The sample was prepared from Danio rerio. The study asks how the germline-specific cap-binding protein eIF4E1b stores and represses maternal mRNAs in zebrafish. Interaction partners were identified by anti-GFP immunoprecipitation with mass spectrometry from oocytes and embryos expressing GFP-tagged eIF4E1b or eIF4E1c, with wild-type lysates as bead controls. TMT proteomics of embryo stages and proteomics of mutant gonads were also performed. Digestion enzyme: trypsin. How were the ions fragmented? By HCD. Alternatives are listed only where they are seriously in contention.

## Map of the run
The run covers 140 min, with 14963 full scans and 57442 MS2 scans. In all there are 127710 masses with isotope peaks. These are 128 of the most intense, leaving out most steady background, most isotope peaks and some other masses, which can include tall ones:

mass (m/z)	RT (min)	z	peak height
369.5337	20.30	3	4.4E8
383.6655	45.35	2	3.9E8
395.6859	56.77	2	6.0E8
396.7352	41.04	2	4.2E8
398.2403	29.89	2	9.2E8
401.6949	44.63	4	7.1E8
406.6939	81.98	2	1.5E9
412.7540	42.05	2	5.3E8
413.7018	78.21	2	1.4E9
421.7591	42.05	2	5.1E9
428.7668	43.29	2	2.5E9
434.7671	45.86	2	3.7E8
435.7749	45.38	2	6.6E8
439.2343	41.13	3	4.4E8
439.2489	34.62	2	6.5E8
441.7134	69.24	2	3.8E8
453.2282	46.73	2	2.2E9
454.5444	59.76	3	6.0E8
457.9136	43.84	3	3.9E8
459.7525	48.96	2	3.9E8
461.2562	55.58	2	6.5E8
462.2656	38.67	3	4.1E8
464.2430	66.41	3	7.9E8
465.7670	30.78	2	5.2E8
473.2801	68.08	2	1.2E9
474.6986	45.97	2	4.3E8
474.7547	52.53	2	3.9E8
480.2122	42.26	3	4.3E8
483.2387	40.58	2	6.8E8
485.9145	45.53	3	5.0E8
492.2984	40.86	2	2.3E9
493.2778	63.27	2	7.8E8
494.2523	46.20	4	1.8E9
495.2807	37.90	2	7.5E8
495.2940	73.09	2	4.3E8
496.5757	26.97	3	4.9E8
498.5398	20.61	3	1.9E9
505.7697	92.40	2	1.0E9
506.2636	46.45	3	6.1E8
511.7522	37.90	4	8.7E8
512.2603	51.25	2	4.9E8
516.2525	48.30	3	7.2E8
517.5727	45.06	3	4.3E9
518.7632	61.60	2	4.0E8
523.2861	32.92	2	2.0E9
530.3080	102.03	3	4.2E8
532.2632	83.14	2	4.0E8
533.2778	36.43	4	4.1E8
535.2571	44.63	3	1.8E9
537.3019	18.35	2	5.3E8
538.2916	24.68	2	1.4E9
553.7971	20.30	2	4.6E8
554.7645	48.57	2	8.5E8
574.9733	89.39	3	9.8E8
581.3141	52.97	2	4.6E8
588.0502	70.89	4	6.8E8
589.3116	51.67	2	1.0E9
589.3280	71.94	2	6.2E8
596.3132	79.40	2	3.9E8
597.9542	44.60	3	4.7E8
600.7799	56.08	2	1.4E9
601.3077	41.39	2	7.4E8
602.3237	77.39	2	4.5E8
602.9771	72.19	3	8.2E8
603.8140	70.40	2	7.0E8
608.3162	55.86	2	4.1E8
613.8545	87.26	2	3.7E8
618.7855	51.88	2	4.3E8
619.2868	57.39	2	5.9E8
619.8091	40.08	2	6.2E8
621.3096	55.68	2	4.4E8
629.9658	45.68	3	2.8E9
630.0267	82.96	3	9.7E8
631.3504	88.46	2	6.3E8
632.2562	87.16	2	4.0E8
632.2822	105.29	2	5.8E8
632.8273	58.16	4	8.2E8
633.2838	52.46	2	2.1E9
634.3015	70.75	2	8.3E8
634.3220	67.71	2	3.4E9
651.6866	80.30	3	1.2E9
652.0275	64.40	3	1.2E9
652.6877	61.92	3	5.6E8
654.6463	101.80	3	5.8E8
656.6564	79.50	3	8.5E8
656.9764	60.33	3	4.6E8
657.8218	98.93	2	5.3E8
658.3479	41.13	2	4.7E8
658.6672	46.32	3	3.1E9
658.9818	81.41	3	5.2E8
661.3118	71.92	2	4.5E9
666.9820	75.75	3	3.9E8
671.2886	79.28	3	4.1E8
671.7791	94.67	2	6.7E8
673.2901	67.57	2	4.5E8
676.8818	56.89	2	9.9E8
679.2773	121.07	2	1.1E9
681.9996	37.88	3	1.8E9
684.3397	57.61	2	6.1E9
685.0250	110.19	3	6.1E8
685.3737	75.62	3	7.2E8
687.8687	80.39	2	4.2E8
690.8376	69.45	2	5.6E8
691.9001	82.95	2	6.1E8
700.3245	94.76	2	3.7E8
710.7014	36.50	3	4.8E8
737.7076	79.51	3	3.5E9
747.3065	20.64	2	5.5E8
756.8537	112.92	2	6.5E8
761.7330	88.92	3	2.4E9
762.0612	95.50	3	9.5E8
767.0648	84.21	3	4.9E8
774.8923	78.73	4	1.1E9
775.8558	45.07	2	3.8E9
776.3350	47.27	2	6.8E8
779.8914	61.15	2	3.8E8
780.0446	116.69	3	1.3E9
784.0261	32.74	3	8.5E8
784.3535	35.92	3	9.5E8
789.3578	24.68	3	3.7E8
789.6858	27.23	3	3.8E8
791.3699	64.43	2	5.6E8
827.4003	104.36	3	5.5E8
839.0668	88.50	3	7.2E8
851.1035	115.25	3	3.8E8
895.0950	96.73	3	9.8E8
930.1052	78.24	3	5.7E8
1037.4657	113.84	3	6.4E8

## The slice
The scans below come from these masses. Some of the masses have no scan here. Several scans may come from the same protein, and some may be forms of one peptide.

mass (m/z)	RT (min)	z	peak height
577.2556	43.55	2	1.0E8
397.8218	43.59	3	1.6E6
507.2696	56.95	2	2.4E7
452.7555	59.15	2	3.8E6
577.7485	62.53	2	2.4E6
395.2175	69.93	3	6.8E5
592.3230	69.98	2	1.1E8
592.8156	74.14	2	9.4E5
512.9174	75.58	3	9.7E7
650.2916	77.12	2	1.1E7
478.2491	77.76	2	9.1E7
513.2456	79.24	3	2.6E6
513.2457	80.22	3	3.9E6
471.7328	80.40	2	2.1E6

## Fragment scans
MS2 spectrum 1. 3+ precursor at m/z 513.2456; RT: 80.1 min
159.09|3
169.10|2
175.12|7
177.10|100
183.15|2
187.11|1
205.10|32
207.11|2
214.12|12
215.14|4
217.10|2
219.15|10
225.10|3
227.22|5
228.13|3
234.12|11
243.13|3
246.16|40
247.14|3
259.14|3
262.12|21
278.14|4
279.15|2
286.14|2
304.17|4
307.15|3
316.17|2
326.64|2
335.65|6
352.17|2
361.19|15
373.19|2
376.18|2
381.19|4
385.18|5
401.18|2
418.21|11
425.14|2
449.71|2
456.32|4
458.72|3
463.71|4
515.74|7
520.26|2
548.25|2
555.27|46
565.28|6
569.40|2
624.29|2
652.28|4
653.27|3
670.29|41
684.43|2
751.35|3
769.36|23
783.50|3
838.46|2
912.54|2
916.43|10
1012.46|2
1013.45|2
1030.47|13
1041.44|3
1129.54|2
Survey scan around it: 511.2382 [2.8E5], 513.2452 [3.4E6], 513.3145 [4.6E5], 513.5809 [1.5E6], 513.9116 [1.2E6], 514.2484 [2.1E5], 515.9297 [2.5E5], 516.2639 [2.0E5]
Peaks accounted for:
* 175.12 = y1 +R
* 246.16 = y2 +A
* 361.19 = y3 +D
* 418.21 = y4 +G
* 555.27 = y5 +H
* 278.14 = y5^2
* 670.29 = y6 +N[Deamidated]
* 335.65 = y6^2
* 385.18 = y7^2 +V
* 916.43 = y8 +F
* 458.72 = y8^2
* 1030.47 = y9 +N
* 515.74 = y9^2
* 1129.54 = y10 +V
* 565.28 = y10^2
* 205.10 = b2 +GF
* 262.12 = b3 +G
* 401.18 = y4-17
* 652.28 = y6-18
* 653.27 = y6-17
* 326.64 = y6-18^2
* 376.18 = y7-18^2
* 449.71 = y8-18^2
* 1012.46 = y9-18
* 1013.45 = y9-17
* 751.35 = b7-18
* 177.10 = a2
* 234.12 = a3
* 769.36 = precursor^2
* 214.12 = internal VN
* 219.15 = internal FV-28
* 247.14 = internal FV
* 304.17 = internal GFV
* 352.17 = internal FGF
* 425.14 = internal N[Deamidated]HGD
Peptide: GFGFVNFVN[Deamidated]HGDAR, 0.99

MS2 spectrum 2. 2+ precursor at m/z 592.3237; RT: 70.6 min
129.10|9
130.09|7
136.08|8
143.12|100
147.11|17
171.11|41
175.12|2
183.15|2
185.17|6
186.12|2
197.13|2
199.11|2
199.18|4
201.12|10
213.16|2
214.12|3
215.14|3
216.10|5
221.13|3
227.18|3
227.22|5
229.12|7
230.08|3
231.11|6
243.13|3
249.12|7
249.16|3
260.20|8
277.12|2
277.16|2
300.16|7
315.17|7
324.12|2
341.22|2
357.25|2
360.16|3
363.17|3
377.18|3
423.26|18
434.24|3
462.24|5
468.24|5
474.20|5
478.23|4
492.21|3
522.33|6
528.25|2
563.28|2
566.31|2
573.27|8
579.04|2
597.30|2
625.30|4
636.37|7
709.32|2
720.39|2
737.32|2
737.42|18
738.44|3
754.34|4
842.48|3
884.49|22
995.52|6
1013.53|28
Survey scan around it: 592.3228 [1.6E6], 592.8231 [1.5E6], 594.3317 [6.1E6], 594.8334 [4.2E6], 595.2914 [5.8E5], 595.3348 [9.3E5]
Peaks accounted for:
* 147.11 = y1 +K
* 260.20 = y2 +I
* 423.26 = y3 +Y
* 522.33 = y4 +V
* 636.37 = y5 +N
* 737.42 = y6 +T
* 884.49 = y7 +F
* 1013.53 = y8 +E
* 171.11 = b2 +AV
* 300.16 = b3 +E
* 129.10 = y1-18
* 130.09 = y1-17
* 995.52 = y8-18
* 143.12 = a2
* 186.12 = internal NV-28
* 201.12 = internal VE-28
* 214.12 = internal NV
* 216.10 = internal TN
* 221.13 = internal FT-28
* 229.12 = internal VE
* 231.11 = internal FT-18
* 249.12 = internal FT
* 249.16 = internal YI-28
* 277.12 = internal EF
* 277.16 = internal YI
* 315.17 = internal TNV
* 363.17 = internal FTN
* 377.18 = internal NVY
* 462.24 = internal FTNV
* 478.23 = internal TNVY
* 492.21 = internal EFTN
* 136.08 = immonium Y
Peptide: AVEFTNVYIK, 0.99

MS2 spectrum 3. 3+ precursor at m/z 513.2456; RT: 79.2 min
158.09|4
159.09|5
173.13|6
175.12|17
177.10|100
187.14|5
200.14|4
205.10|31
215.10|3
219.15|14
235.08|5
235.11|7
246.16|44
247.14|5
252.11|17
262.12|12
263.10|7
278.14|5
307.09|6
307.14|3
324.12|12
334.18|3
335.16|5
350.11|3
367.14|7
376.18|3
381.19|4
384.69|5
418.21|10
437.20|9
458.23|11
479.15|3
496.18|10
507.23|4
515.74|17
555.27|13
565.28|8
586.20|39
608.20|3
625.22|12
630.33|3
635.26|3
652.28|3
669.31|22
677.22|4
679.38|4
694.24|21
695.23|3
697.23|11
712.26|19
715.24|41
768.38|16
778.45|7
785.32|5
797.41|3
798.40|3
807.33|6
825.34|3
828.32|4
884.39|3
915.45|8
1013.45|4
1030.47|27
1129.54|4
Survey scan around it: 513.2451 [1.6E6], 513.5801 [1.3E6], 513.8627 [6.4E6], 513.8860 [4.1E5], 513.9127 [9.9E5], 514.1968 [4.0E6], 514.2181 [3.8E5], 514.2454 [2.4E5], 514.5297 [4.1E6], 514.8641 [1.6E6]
The same precursor as scan 1. A modification may sit on another residue here, which would move the fragments between the two sites. Shared peaks include that scan's y2, y4, y5, y5^2, y9, y9^2, y10 and y10^2.
Peaks accounted for:
* 175.12 = y1 +R
* 246.16 = y2 +A
* 418.21 = y4 +GD
* 555.27 = y5 +H
* 278.14 = y5^2
* 669.31 = y6 +N
* 335.16 = y6^2
* 768.38 = y7 +V
* 384.69 = y7^2
* 915.45 = y8 +F
* 458.23 = y8^2
* 1030.47 = y9 +N[Deamidated]
* 515.74 = y9^2
* 1129.54 = y10 +V
* 565.28 = y10^2
* 205.10 = b2 +GF
* 262.12 = b3 +G
* 158.09 = y1-17
* 652.28 = y6-17
* 376.18 = y7-17^2
* 1013.45 = y9-17
* 507.23 = y9-17^2
* 177.10 = a2
* 215.10 = internal VN[Deamidated]
* 219.15 = internal FV-28
* 235.11 = internal N[Deamidated]F-28
* 247.14 = internal FV
* 252.11 = internal NH
* 263.10 = internal N[Deamidated]F
Peptide: GFGFVN[Deamidated]FVNHGDAR, 0.99

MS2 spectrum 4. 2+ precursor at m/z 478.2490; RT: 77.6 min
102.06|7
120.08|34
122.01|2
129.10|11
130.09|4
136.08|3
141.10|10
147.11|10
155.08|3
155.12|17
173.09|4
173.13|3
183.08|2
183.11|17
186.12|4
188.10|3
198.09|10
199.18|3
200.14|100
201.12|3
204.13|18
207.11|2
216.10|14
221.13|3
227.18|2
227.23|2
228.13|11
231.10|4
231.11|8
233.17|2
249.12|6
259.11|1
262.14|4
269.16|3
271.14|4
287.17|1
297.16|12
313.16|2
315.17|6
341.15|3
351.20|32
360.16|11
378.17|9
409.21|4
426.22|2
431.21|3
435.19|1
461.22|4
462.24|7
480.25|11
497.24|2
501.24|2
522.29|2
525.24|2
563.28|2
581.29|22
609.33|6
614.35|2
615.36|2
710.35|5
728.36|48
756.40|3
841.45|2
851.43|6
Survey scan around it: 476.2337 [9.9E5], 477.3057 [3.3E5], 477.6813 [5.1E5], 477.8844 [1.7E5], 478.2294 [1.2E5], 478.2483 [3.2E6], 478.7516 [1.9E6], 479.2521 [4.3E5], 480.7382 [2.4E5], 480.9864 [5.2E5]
Peaks accounted for:
* 147.11 = y1 +K
* 204.13 = y2 +G
* 351.20 = y3 +F
* 480.25 = y4 +E
* 581.29 = y5 +T
* 728.36 = y6 +F
* 841.45 = y7 +I
* 228.13 = b2 +NI
* 129.10 = y1-18
* 130.09 = y1-17
* 186.12 = y2-18
* 462.24 = y4-18
* 563.28 = y5-18
* 710.35 = y6-18
* 200.14 = a2
* 221.13 = internal FT-28
* 231.10 = internal TE
* 231.11 = internal FT-18
* 249.12 = internal FT
* 360.16 = internal FTE-18
* 378.17 = internal FTE
* 525.24 = internal FTEF
* 102.06 = immonium E
* 120.08 = immonium F
Peptide: NIFTEFGK, 0.99
Probably mixed in: EAFSLFDK (2+, m/z 478.74): y2 262.14, y3 409.21, b4 435.19, y4 522.29, y5 609.33, y6 756.40

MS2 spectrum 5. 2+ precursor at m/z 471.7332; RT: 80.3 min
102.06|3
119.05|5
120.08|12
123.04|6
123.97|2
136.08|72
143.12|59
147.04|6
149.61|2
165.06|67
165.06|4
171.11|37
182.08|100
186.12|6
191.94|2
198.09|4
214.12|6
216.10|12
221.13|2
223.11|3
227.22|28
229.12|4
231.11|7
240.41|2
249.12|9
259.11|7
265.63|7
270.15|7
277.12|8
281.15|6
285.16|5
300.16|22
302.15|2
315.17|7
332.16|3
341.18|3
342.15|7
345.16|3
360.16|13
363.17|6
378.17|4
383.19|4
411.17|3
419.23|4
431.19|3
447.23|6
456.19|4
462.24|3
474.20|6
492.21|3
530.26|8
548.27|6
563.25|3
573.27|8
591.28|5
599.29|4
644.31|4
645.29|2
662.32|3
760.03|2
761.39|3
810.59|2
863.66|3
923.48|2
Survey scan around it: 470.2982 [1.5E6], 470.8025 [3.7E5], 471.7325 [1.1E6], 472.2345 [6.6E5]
Against scan 2, this peptide measures about 241.18 Da lighter. Recurring here: that scan's b2 and b3. Shifted by that mass: scan 2's y3 to 182.08 (y1 here), y4 to 281.15 (y2 here).
Peaks accounted for:
* 182.08 = y1 +Y
* 281.15 = y2 +V
* 171.11 = b2 +AV
* 300.16 = b3 +E
* 447.23 = b4 +F
* 548.27 = b5 +T
* 662.32 = b6 +N
* 761.39 = b7 +V
* 378.17 = y3-17
* 530.26 = b5-18
* 644.31 = b6-18
* 645.29 = b6-17
* 143.12 = a2
* 419.23 = a4
* 186.12 = internal NV-28
* 198.09 = internal TN-18
* 214.12 = internal NV
* 216.10 = internal TN
* 221.13 = internal FT-28
* 229.12 = internal VE
* 231.11 = internal FT-18
* 249.12 = internal FT
* 259.11 = internal EF-18
* 277.12 = internal EF
* 315.17 = internal TNV
* 345.16 = internal FTN-18
* 363.17 = internal FTN
* 462.24 = internal FTNV
* 492.21 = internal EFTN
* 102.06 = immonium E
* 120.08 = immonium F
* 136.08 = immonium Y
Peptide: AVEFTNVY, 0.99

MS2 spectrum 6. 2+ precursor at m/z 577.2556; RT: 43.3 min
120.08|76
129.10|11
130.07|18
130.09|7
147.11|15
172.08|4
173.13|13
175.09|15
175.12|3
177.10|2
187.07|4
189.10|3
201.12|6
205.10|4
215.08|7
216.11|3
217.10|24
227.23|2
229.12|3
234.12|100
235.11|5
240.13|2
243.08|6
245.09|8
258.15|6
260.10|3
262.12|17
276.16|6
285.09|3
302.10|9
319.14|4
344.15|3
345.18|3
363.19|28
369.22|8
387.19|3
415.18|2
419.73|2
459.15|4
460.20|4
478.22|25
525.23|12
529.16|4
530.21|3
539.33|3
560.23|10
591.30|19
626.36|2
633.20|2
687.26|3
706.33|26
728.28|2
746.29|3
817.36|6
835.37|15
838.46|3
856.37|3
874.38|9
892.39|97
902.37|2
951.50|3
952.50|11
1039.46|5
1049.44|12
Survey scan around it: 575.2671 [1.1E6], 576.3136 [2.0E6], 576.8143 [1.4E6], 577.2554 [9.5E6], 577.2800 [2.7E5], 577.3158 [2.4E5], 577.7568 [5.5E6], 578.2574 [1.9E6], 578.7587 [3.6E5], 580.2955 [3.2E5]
Peaks accounted for:
* 147.11 = y1 +K
* 276.16 = y2 +E
* 363.19 = y3 +S
* 478.22 = y4 +D
* 591.30 = y5 +I
* 706.33 = y6 +D
* 835.37 = y7 +E
* 892.39 = y8 +G
* 1039.46 = y9 +F
* 262.12 = b2 +NF
* 319.14 = b3 +G
* 129.10 = y1-18
* 130.09 = y1-17
* 258.15 = y2-18
* 345.18 = y3-18
* 460.20 = y4-18
* 817.36 = y7-18
* 874.38 = y8-18
* 245.09 = b2-17
* 234.12 = a2
* 177.10 = internal FG-28
* 187.07 = internal GE
* 205.10 = internal FG
* 229.12 = internal DI
* 302.10 = internal GED
* 344.15 = internal DID
* 415.18 = internal GEDI
* 120.08 = immonium F
Peptide: NFGEDIDSEK, 0.99
Probably mixed in: SLGGPNSGLPPR (2+, m/z 576.31): y1 175.12, b2 201.12, y3 369.22, y5 539.33, y6 626.36, y10 951.50

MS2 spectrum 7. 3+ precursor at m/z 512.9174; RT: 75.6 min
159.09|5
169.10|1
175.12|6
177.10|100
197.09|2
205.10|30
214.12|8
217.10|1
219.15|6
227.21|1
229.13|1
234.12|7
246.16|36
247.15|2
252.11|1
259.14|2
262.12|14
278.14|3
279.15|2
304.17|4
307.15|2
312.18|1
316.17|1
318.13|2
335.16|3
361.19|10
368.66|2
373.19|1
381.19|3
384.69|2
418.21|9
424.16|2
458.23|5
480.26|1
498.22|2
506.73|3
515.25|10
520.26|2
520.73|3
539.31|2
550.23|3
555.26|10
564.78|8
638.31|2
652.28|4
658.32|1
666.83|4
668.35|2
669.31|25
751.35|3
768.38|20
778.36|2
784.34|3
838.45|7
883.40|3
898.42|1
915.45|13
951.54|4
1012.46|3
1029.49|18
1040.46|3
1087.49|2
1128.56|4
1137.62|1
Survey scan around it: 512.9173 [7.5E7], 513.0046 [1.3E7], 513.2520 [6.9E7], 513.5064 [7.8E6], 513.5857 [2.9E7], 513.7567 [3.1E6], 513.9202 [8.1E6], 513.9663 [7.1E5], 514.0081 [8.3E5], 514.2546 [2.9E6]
Relative to scan 1, the neutral mass is about 0.98 Da lighter. The peaks in common include that scan's b2, b3, y1, y2, y3, y4, y5 and y5^2. Shifted by that mass, divided by the ion's charge: that scan's y6 to 669.31, y6^2 to 335.16, y7^2 to 384.69, y8 to 915.45, y8^2 to 458.23.
Peaks accounted for:
* 175.12 = y1 +R
* 246.16 = y2 +A
* 361.19 = y3 +D
* 418.21 = y4 +G
* 555.26 = y5 +H
* 278.14 = y5^2
* 669.31 = y6 +N
* 335.16 = y6^2
* 768.38 = y7 +V
* 384.69 = y7^2
* 915.45 = y8 +F
* 458.23 = y8^2
* 1029.49 = y9 +N
* 515.25 = y9^2
* 1128.56 = y10 +V
* 564.78 = y10^2
* 638.31 = y11^2 +F
* 666.83 = y12^2 +G
* 205.10 = b2 +GF
* 262.12 = b3 +G
* 229.13 = y2-17
* 652.28 = y6-17
* 898.42 = y8-17
* 1012.46 = y9-17
* 506.73 = y9-17^2
* 658.32 = y12-17^2
* 751.35 = b7-18
* 177.10 = a2
* 234.12 = a3
* 214.12 = internal VN
* 252.11 = internal NH
* 304.17 = internal GFV
* 424.16 = internal NHGD
Peptide: GFGFVNFVNHGDAR, 0.99
Probably mixed in: GFGTPEGEHWLGLENIHR (4+, m/z 513.00): y2 312.18, y4 539.31, y5 668.35, y7 838.45, y8 951.54, y9 1137.62

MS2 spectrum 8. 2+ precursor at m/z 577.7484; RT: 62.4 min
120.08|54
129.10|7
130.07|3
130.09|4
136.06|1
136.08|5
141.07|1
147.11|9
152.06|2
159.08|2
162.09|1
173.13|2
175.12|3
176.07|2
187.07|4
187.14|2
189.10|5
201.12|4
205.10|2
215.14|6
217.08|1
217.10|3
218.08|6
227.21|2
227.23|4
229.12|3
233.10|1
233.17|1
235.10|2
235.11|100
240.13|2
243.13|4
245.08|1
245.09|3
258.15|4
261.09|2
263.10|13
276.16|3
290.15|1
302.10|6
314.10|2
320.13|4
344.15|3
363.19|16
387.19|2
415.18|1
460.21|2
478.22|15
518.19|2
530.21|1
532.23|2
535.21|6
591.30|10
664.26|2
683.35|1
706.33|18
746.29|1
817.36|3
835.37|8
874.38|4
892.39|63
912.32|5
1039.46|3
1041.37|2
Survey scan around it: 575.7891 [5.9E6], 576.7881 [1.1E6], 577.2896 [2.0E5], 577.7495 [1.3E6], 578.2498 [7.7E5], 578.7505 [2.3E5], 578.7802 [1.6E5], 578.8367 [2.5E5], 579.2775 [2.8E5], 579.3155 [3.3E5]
Relative to scan 6, this peptide measures about 0.99 Da heavier. Recurring here: scan 6's y2, y3, y4, y5, y6, y7, y8 and y9. Moved by the same mass: that scan's b2 to 263.10, b3 to 320.13.
Peaks accounted for:
* 147.11 = y1 +K
* 276.16 = y2 +E
* 363.19 = y3 +S
* 478.22 = y4 +D
* 591.30 = y5 +I
* 706.33 = y6 +D
* 835.37 = y7 +E
* 892.39 = y8 +G
* 1039.46 = y9 +F
* 263.10 = b2 +N[Deamidated]F
* 320.13 = b3 +G
* 129.10 = y1-18
* 130.09 = y1-17
* 258.15 = y2-18
* 460.21 = y4-18
* 817.36 = y7-18
* 874.38 = y8-18
* 245.09 = b2-18
* 235.11 = a2
* 159.08 = internal GE-28
* 187.07 = internal GE
* 201.12 = internal DI-28
* 205.10 = internal FG
* 217.08 = internal SE
* 229.12 = internal DI
* 245.08 = internal ED
* 302.10 = internal GED
* 344.15 = internal DID
* 415.18 = internal GEDI
* 120.08 = immonium F
Peptide: N[Deamidated]FGEDIDSEK, 0.99

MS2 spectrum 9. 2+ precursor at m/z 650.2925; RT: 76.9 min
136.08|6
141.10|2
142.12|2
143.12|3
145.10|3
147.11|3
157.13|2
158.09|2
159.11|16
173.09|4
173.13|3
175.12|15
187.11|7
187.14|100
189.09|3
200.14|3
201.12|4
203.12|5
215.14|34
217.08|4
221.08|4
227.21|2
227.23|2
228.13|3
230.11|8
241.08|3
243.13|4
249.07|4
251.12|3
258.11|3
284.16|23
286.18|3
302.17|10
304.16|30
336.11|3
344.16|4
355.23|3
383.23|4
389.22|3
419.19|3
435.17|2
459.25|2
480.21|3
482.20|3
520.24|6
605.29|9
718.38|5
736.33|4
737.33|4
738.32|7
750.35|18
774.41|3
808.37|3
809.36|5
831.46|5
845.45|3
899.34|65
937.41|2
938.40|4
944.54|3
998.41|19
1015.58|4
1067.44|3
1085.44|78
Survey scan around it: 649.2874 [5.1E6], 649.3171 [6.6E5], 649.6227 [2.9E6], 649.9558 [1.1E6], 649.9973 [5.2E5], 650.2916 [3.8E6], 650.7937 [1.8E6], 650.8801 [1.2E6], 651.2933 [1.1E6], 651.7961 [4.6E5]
Peaks accounted for:
* 175.12 = y1 +R
* 304.16 = y2 +E
* 419.19 = y3 +D
* 520.24 = y4 +T
* 750.35 = y6 +VM
* 899.34 = y7 +C[+45.9877]
* 998.41 = y8 +V
* 1085.44 = y9 +S
* 215.14 = b2 +TL
* 302.17 = b3 +S
* 158.09 = y1-17
* 1067.44 = y9-18
* 284.16 = b3-18
* 383.23 = b4-18
* 187.14 = a2
* 159.11 = internal SV-28
* 173.13 = internal LS-28
* 187.11 = internal SV
* 189.09 = internal TD-28
* 201.12 = internal LS
* 217.08 = internal TD
* 221.08 = internal VC[+45.9877]-28
* 249.07 = internal VC[+45.9877]
* 336.11 = internal SVC[+45.9877]
* 435.17 = internal SVC[+45.9877]V
Peptide: TLSVC[+45.9877]VMTDER, 0.90

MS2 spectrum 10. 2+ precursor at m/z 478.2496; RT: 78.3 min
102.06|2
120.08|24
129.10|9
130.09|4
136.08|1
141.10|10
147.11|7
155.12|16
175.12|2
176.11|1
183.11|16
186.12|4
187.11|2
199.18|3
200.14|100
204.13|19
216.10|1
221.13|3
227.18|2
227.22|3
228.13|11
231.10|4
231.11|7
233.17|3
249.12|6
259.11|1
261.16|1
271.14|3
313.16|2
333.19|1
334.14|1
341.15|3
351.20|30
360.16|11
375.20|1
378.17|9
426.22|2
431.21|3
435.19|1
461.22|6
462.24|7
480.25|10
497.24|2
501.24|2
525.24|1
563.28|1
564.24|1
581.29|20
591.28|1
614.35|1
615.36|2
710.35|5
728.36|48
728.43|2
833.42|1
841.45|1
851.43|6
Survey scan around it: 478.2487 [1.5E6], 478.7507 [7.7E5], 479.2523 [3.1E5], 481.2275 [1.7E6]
The same precursor as scan 4. The peaks in common include scan 4's b2, y1, y2, y3, y4, y5, y6 and y7.
Peaks accounted for:
* 147.11 = y1 +K
* 204.13 = y2 +G
* 351.20 = y3 +F
* 480.25 = y4 +E
* 581.29 = y5 +T
* 728.36 = y6 +F
* 841.45 = y7 +I
* 228.13 = b2 +NI
* 375.20 = b3 +F
* 129.10 = y1-18
* 130.09 = y1-17
* 186.12 = y2-18
* 187.11 = y2-17
* 333.19 = y3-18
* 462.24 = y4-18
* 563.28 = y5-18
* 710.35 = y6-18
* 200.14 = a2
* 221.13 = internal FT-28
* 231.10 = internal TE
* 231.11 = internal FT-18
* 233.17 = internal IF-28
* 249.12 = internal FT
* 261.16 = internal IF
* 334.14 = internal EFG
* 360.16 = internal FTE-18
* 378.17 = internal FTE
* 435.19 = internal TEFG
* 525.24 = internal FTEF
* 102.06 = immonium E
* 120.08 = immonium F
Peptide: NIFTEFGK, 0.99

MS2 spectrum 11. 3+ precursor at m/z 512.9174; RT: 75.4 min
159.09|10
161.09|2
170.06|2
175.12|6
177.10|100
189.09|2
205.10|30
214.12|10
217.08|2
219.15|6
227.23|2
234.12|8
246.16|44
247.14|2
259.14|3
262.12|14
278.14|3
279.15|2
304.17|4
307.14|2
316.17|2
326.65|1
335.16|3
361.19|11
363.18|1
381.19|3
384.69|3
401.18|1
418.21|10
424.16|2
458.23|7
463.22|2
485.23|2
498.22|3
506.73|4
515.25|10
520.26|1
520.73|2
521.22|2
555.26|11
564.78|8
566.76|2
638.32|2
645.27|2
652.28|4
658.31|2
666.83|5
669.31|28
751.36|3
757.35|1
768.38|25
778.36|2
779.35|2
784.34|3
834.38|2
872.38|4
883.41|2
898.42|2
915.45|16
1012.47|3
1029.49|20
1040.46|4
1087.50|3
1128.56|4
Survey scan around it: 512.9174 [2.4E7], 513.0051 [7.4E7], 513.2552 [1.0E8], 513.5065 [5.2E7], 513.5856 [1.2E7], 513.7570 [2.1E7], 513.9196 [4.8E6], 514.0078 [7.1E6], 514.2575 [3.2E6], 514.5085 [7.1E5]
Same precursor as scan 7 and at about the same time. Shared peaks include that scan's y8, y8^2, y9, y9^2, y10, y10^2, y11^2 and y12^2.
Peaks accounted for:
* 175.12 = y1 +R
* 246.16 = y2 +A
* 361.19 = y3 +D
* 418.21 = y4 +G
* 555.26 = y5 +H
* 278.14 = y5^2
* 669.31 = y6 +N
* 335.16 = y6^2
* 768.38 = y7 +V
* 384.69 = y7^2
* 915.45 = y8 +F
* 458.23 = y8^2
* 1029.49 = y9 +N
* 515.25 = y9^2
* 1128.56 = y10 +V
* 564.78 = y10^2
* 638.32 = y11^2 +F
* 666.83 = y12^2 +G
* 205.10 = b2 +GF
* 262.12 = b3 +G
* 401.18 = y4-17
* 652.28 = y6-17
* 326.65 = y6-17^2
* 898.42 = y8-17
* 1012.47 = y9-17
* 506.73 = y9-17^2
* 658.31 = y12-17^2
* 751.36 = b7-18
* 177.10 = a2
* 234.12 = a3
* 214.12 = internal VN
* 219.15 = internal FV-28
* 247.14 = internal FV
* 304.17 = internal GFV
* 424.16 = internal NHGD
Peptide: GFGFVNFVNHGDAR, 0.99

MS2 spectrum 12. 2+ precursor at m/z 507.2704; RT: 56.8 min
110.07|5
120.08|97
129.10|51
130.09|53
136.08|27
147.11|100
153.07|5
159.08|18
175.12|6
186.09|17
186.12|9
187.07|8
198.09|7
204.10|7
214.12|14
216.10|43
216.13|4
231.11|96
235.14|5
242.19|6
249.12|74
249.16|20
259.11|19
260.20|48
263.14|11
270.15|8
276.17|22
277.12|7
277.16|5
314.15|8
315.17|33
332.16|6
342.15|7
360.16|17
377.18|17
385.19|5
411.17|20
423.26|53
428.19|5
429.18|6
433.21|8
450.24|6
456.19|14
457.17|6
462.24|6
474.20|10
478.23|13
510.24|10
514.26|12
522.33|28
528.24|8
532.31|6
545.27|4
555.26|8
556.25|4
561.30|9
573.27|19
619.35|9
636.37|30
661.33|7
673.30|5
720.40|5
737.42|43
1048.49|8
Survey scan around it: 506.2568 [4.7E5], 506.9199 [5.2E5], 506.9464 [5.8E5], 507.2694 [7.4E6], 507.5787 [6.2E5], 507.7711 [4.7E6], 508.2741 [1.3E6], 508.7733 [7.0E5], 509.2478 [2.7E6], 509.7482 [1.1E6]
Compared with scan 2, this peptide measures about 170.11 Da lighter. The peaks in common include that scan's y1, y2, y3, y4, y5 and y6.
Peaks accounted for:
* 147.11 = y1 +K
* 260.20 = y2 +I
* 423.26 = y3 +Y
* 522.33 = y4 +V
* 636.37 = y5 +N
* 737.42 = y6 +T
* 277.12 = b2 +EF
* 129.10 = y1-18
* 130.09 = y1-17
* 242.19 = y2-18
* 619.35 = y5-17
* 720.40 = y6-17
* 259.11 = b2-18
* 360.16 = b3-18
* 474.20 = b4-18
* 573.27 = b5-18
* 249.12 = a2
* 186.12 = internal NV-28
* 198.09 = internal TN-18
* 214.12 = internal NV
* 216.10 = internal TN
* 235.14 = internal VY-28
* 249.16 = internal YI-28
* 263.14 = internal VY
* 277.16 = internal YI
* 315.17 = internal TNV
* 377.18 = internal NVY
* 462.24 = internal FTNV
* 478.23 = internal TNVY
* 120.08 = immonium F
* 136.08 = immonium Y
Peptide: EFTNVYIK, 0.99

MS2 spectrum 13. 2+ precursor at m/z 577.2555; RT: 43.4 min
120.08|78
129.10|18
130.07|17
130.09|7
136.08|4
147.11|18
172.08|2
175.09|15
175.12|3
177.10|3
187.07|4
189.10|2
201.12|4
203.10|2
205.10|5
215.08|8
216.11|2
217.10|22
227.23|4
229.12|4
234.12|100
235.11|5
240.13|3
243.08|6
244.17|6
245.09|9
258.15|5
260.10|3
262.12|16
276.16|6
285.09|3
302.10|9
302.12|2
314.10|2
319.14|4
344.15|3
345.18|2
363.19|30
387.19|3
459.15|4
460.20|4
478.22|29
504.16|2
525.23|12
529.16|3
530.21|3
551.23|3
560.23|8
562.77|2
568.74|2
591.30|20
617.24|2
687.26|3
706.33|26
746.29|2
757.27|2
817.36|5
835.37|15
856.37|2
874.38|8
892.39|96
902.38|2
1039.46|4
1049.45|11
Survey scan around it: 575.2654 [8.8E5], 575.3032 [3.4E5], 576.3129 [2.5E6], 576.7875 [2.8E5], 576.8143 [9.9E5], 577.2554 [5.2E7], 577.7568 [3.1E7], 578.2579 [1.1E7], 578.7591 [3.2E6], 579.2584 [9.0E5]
Same precursor as scan 6 and at about the same time. Shared peaks include that scan's y2, y3, y4, y5, y6, y7, y8 and y9.
Peaks accounted for:
* 147.11 = y1 +K
* 276.16 = y2 +E
* 363.19 = y3 +S
* 478.22 = y4 +D
* 591.30 = y5 +I
* 706.33 = y6 +D
* 835.37 = y7 +E
* 892.39 = y8 +G
* 1039.46 = y9 +F
* 262.12 = b2 +NF
* 319.14 = b3 +G
* 129.10 = y1-18
* 130.09 = y1-17
* 258.15 = y2-18
* 345.18 = y3-18
* 460.20 = y4-18
* 817.36 = y7-18
* 874.38 = y8-18
* 245.09 = b2-17
* 302.12 = b3-17
* 234.12 = a2
* 568.74 = precursor-17^2
* 177.10 = internal FG-28
* 187.07 = internal GE
* 201.12 = internal DI-28
* 205.10 = internal FG
* 229.12 = internal DI
* 302.10 = internal GED
* 344.15 = internal DID
* 120.08 = immonium F
Peptide: NFGEDIDSEK, 0.99

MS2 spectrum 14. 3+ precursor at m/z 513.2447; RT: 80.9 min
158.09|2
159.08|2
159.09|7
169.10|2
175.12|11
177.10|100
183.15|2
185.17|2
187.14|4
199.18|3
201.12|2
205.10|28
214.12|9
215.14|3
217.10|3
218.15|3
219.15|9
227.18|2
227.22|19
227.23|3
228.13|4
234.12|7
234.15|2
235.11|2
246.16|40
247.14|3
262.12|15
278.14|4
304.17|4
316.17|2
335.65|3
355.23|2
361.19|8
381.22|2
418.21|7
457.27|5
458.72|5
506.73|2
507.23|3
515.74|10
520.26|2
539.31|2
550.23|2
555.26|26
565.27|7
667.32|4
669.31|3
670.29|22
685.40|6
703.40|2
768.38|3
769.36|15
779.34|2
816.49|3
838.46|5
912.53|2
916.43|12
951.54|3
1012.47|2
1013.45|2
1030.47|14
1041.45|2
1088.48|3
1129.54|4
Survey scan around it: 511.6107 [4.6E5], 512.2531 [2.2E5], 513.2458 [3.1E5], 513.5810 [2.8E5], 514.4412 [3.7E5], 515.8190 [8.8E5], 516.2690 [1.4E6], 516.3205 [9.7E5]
The same precursor as scan 1. Recurring here: that scan's y6, y6^2, y8, y8^2, y9, y9^2, y10 and y10^2.
Peaks accounted for:
* 175.12 = y1 +R
* 246.16 = y2 +A
* 361.19 = y3 +D
* 418.21 = y4 +G
* 555.26 = y5 +H
* 278.14 = y5^2
* 670.29 = y6 +N[Deamidated]
* 335.65 = y6^2
* 916.43 = y8 +FV
* 458.72 = y8^2
* 1030.47 = y9 +N
* 515.74 = y9^2
* 1129.54 = y10 +V
* 565.27 = y10^2
* 667.32 = y12^2 +GF
* 205.10 = b2 +GF
* 262.12 = b3 +G
* 158.09 = y1-17
* 1012.47 = y9-18
* 1013.45 = y9-17
* 506.73 = y9-18^2
* 177.10 = a2
* 234.12 = a3
* 769.36 = precursor^2
* 214.12 = internal VN
* 219.15 = internal FV-28
* 247.14 = internal FV
* 304.17 = internal GFV
* 507.23 = y9-18^2 M+1
Peptide: GFGFVNFVN[Deamidated]HGDAR, 0.99

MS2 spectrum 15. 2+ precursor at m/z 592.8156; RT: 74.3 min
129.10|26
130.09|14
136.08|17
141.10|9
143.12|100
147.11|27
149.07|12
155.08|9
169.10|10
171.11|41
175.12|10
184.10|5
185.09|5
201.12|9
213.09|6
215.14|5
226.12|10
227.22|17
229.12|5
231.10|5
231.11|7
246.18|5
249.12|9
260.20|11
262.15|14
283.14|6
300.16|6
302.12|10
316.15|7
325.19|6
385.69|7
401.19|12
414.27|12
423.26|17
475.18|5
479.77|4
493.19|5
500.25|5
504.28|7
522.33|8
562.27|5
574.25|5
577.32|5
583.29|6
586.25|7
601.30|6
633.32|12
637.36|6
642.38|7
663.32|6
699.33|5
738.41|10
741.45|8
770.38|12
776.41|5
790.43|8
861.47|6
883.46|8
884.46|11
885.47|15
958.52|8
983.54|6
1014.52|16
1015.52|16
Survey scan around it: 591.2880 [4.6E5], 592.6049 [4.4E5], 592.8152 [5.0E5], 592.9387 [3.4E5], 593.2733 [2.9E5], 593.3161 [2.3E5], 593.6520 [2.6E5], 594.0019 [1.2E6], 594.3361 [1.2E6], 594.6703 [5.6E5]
Compared with scan 2, this peptide measures about 0.98 Da heavier. The peaks in common include scan 2's b2, b3, y1, y2, y3 and y4. Moved by the same mass: that scan's y5 to 637.36, y6 to 738.41, y7 to 885.47, y8 to 1014.52.
Peaks accounted for:
* 147.11 = y1 +K
* 260.20 = y2 +I
* 423.26 = y3 +Y
* 522.33 = y4 +V
* 637.36 = y5 +N[Deamidated]
* 738.41 = y6 +T
* 885.47 = y7 +F
* 1014.52 = y8 +E
* 171.11 = b2 +AV
* 300.16 = b3 +E
* 129.10 = y1-18
* 130.09 = y1-17
* 143.12 = a2
* 201.12 = internal VE-28
* 229.12 = internal VE
* 231.11 = internal FT-18
* 249.12 = internal FT
* 316.15 = internal TN[Deamidated]V
* 493.19 = internal EFTN[Deamidated]
* 136.08 = immonium Y
* 1015.52 = y8 M+1
Peptide: AVEFTN[Deamidated]VYIK, 0.99

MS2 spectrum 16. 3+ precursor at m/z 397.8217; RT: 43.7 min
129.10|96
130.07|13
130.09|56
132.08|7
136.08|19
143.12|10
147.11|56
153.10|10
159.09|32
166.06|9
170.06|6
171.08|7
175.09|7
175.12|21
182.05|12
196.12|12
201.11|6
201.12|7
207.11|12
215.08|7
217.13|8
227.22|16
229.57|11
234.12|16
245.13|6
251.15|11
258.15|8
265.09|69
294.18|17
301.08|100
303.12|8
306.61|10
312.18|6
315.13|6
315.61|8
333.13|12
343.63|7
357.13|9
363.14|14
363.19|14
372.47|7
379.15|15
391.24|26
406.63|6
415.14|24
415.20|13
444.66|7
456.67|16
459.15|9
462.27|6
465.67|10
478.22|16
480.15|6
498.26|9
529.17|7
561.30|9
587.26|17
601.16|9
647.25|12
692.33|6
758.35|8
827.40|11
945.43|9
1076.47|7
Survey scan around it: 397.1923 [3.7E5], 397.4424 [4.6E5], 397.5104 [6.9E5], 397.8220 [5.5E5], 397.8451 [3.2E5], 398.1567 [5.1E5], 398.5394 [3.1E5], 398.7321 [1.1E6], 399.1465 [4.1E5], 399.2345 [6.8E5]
Relative to scan 6, this peptide measures about 37.95 Da heavier. The peaks in common include that scan's y1, y3 and y4.
Peaks accounted for:
* 147.11 = y1 +K
* 363.19 = y3 +SE
* 478.22 = y4 +D
* 465.67 = y8^2
* 601.16 = b5
* 129.10 = y1-18
* 130.09 = y1-17
* 258.15 = y2-18
* 456.67 = y8-18^2
* 234.12 = a2
Peptide: NFGEDIDSEK + a calcium ion in place of two protons (+37.947 Da) (site open), 0.90

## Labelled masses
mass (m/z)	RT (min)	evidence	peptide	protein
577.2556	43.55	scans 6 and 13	NFGEDIDSEK	pabpc1l
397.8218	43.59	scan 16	NFGEDIDSEK and a calcium ion in place of two protons (+37.947 Da), position not fixed by the fragments	pabpc1l
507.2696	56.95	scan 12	EFTNVYIK	pabpc1l
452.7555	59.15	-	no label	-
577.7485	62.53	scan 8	N[Deamidated]FGEDIDSEK	pabpc1l
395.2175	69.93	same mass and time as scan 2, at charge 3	AVEFTNVYIK	pabpc1l
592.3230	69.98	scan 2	AVEFTNVYIK	pabpc1l
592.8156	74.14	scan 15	AVEFTN[Deamidated]VYIK	pabpc1l
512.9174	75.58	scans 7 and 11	GFGFVNFVNHGDAR	pabpc1l
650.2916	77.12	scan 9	TLSVC[+45.9877]VMTDER	pabpc1l
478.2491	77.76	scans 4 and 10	NIFTEFGK	pabpc1l
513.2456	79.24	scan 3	GFGFVN[Deamidated]FVNHGDAR	pabpc1l
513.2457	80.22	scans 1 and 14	GFGFVNFVN[Deamidated]HGDAR	pabpc1l
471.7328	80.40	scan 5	AVEFTNVY	pabpc1l

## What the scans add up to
- Scans 1, 2, 3, 4, 5, 6, 7, 8, 9, 10, 11, 12, 13, 14, 15 and 16: 7 peptides of Polyadenylate-binding protein 1-like isoform X1 (pabpc1l, A0AC58G6B4). These scans cover residues 187-206, 209-227 and 232-245 of its 620 residues.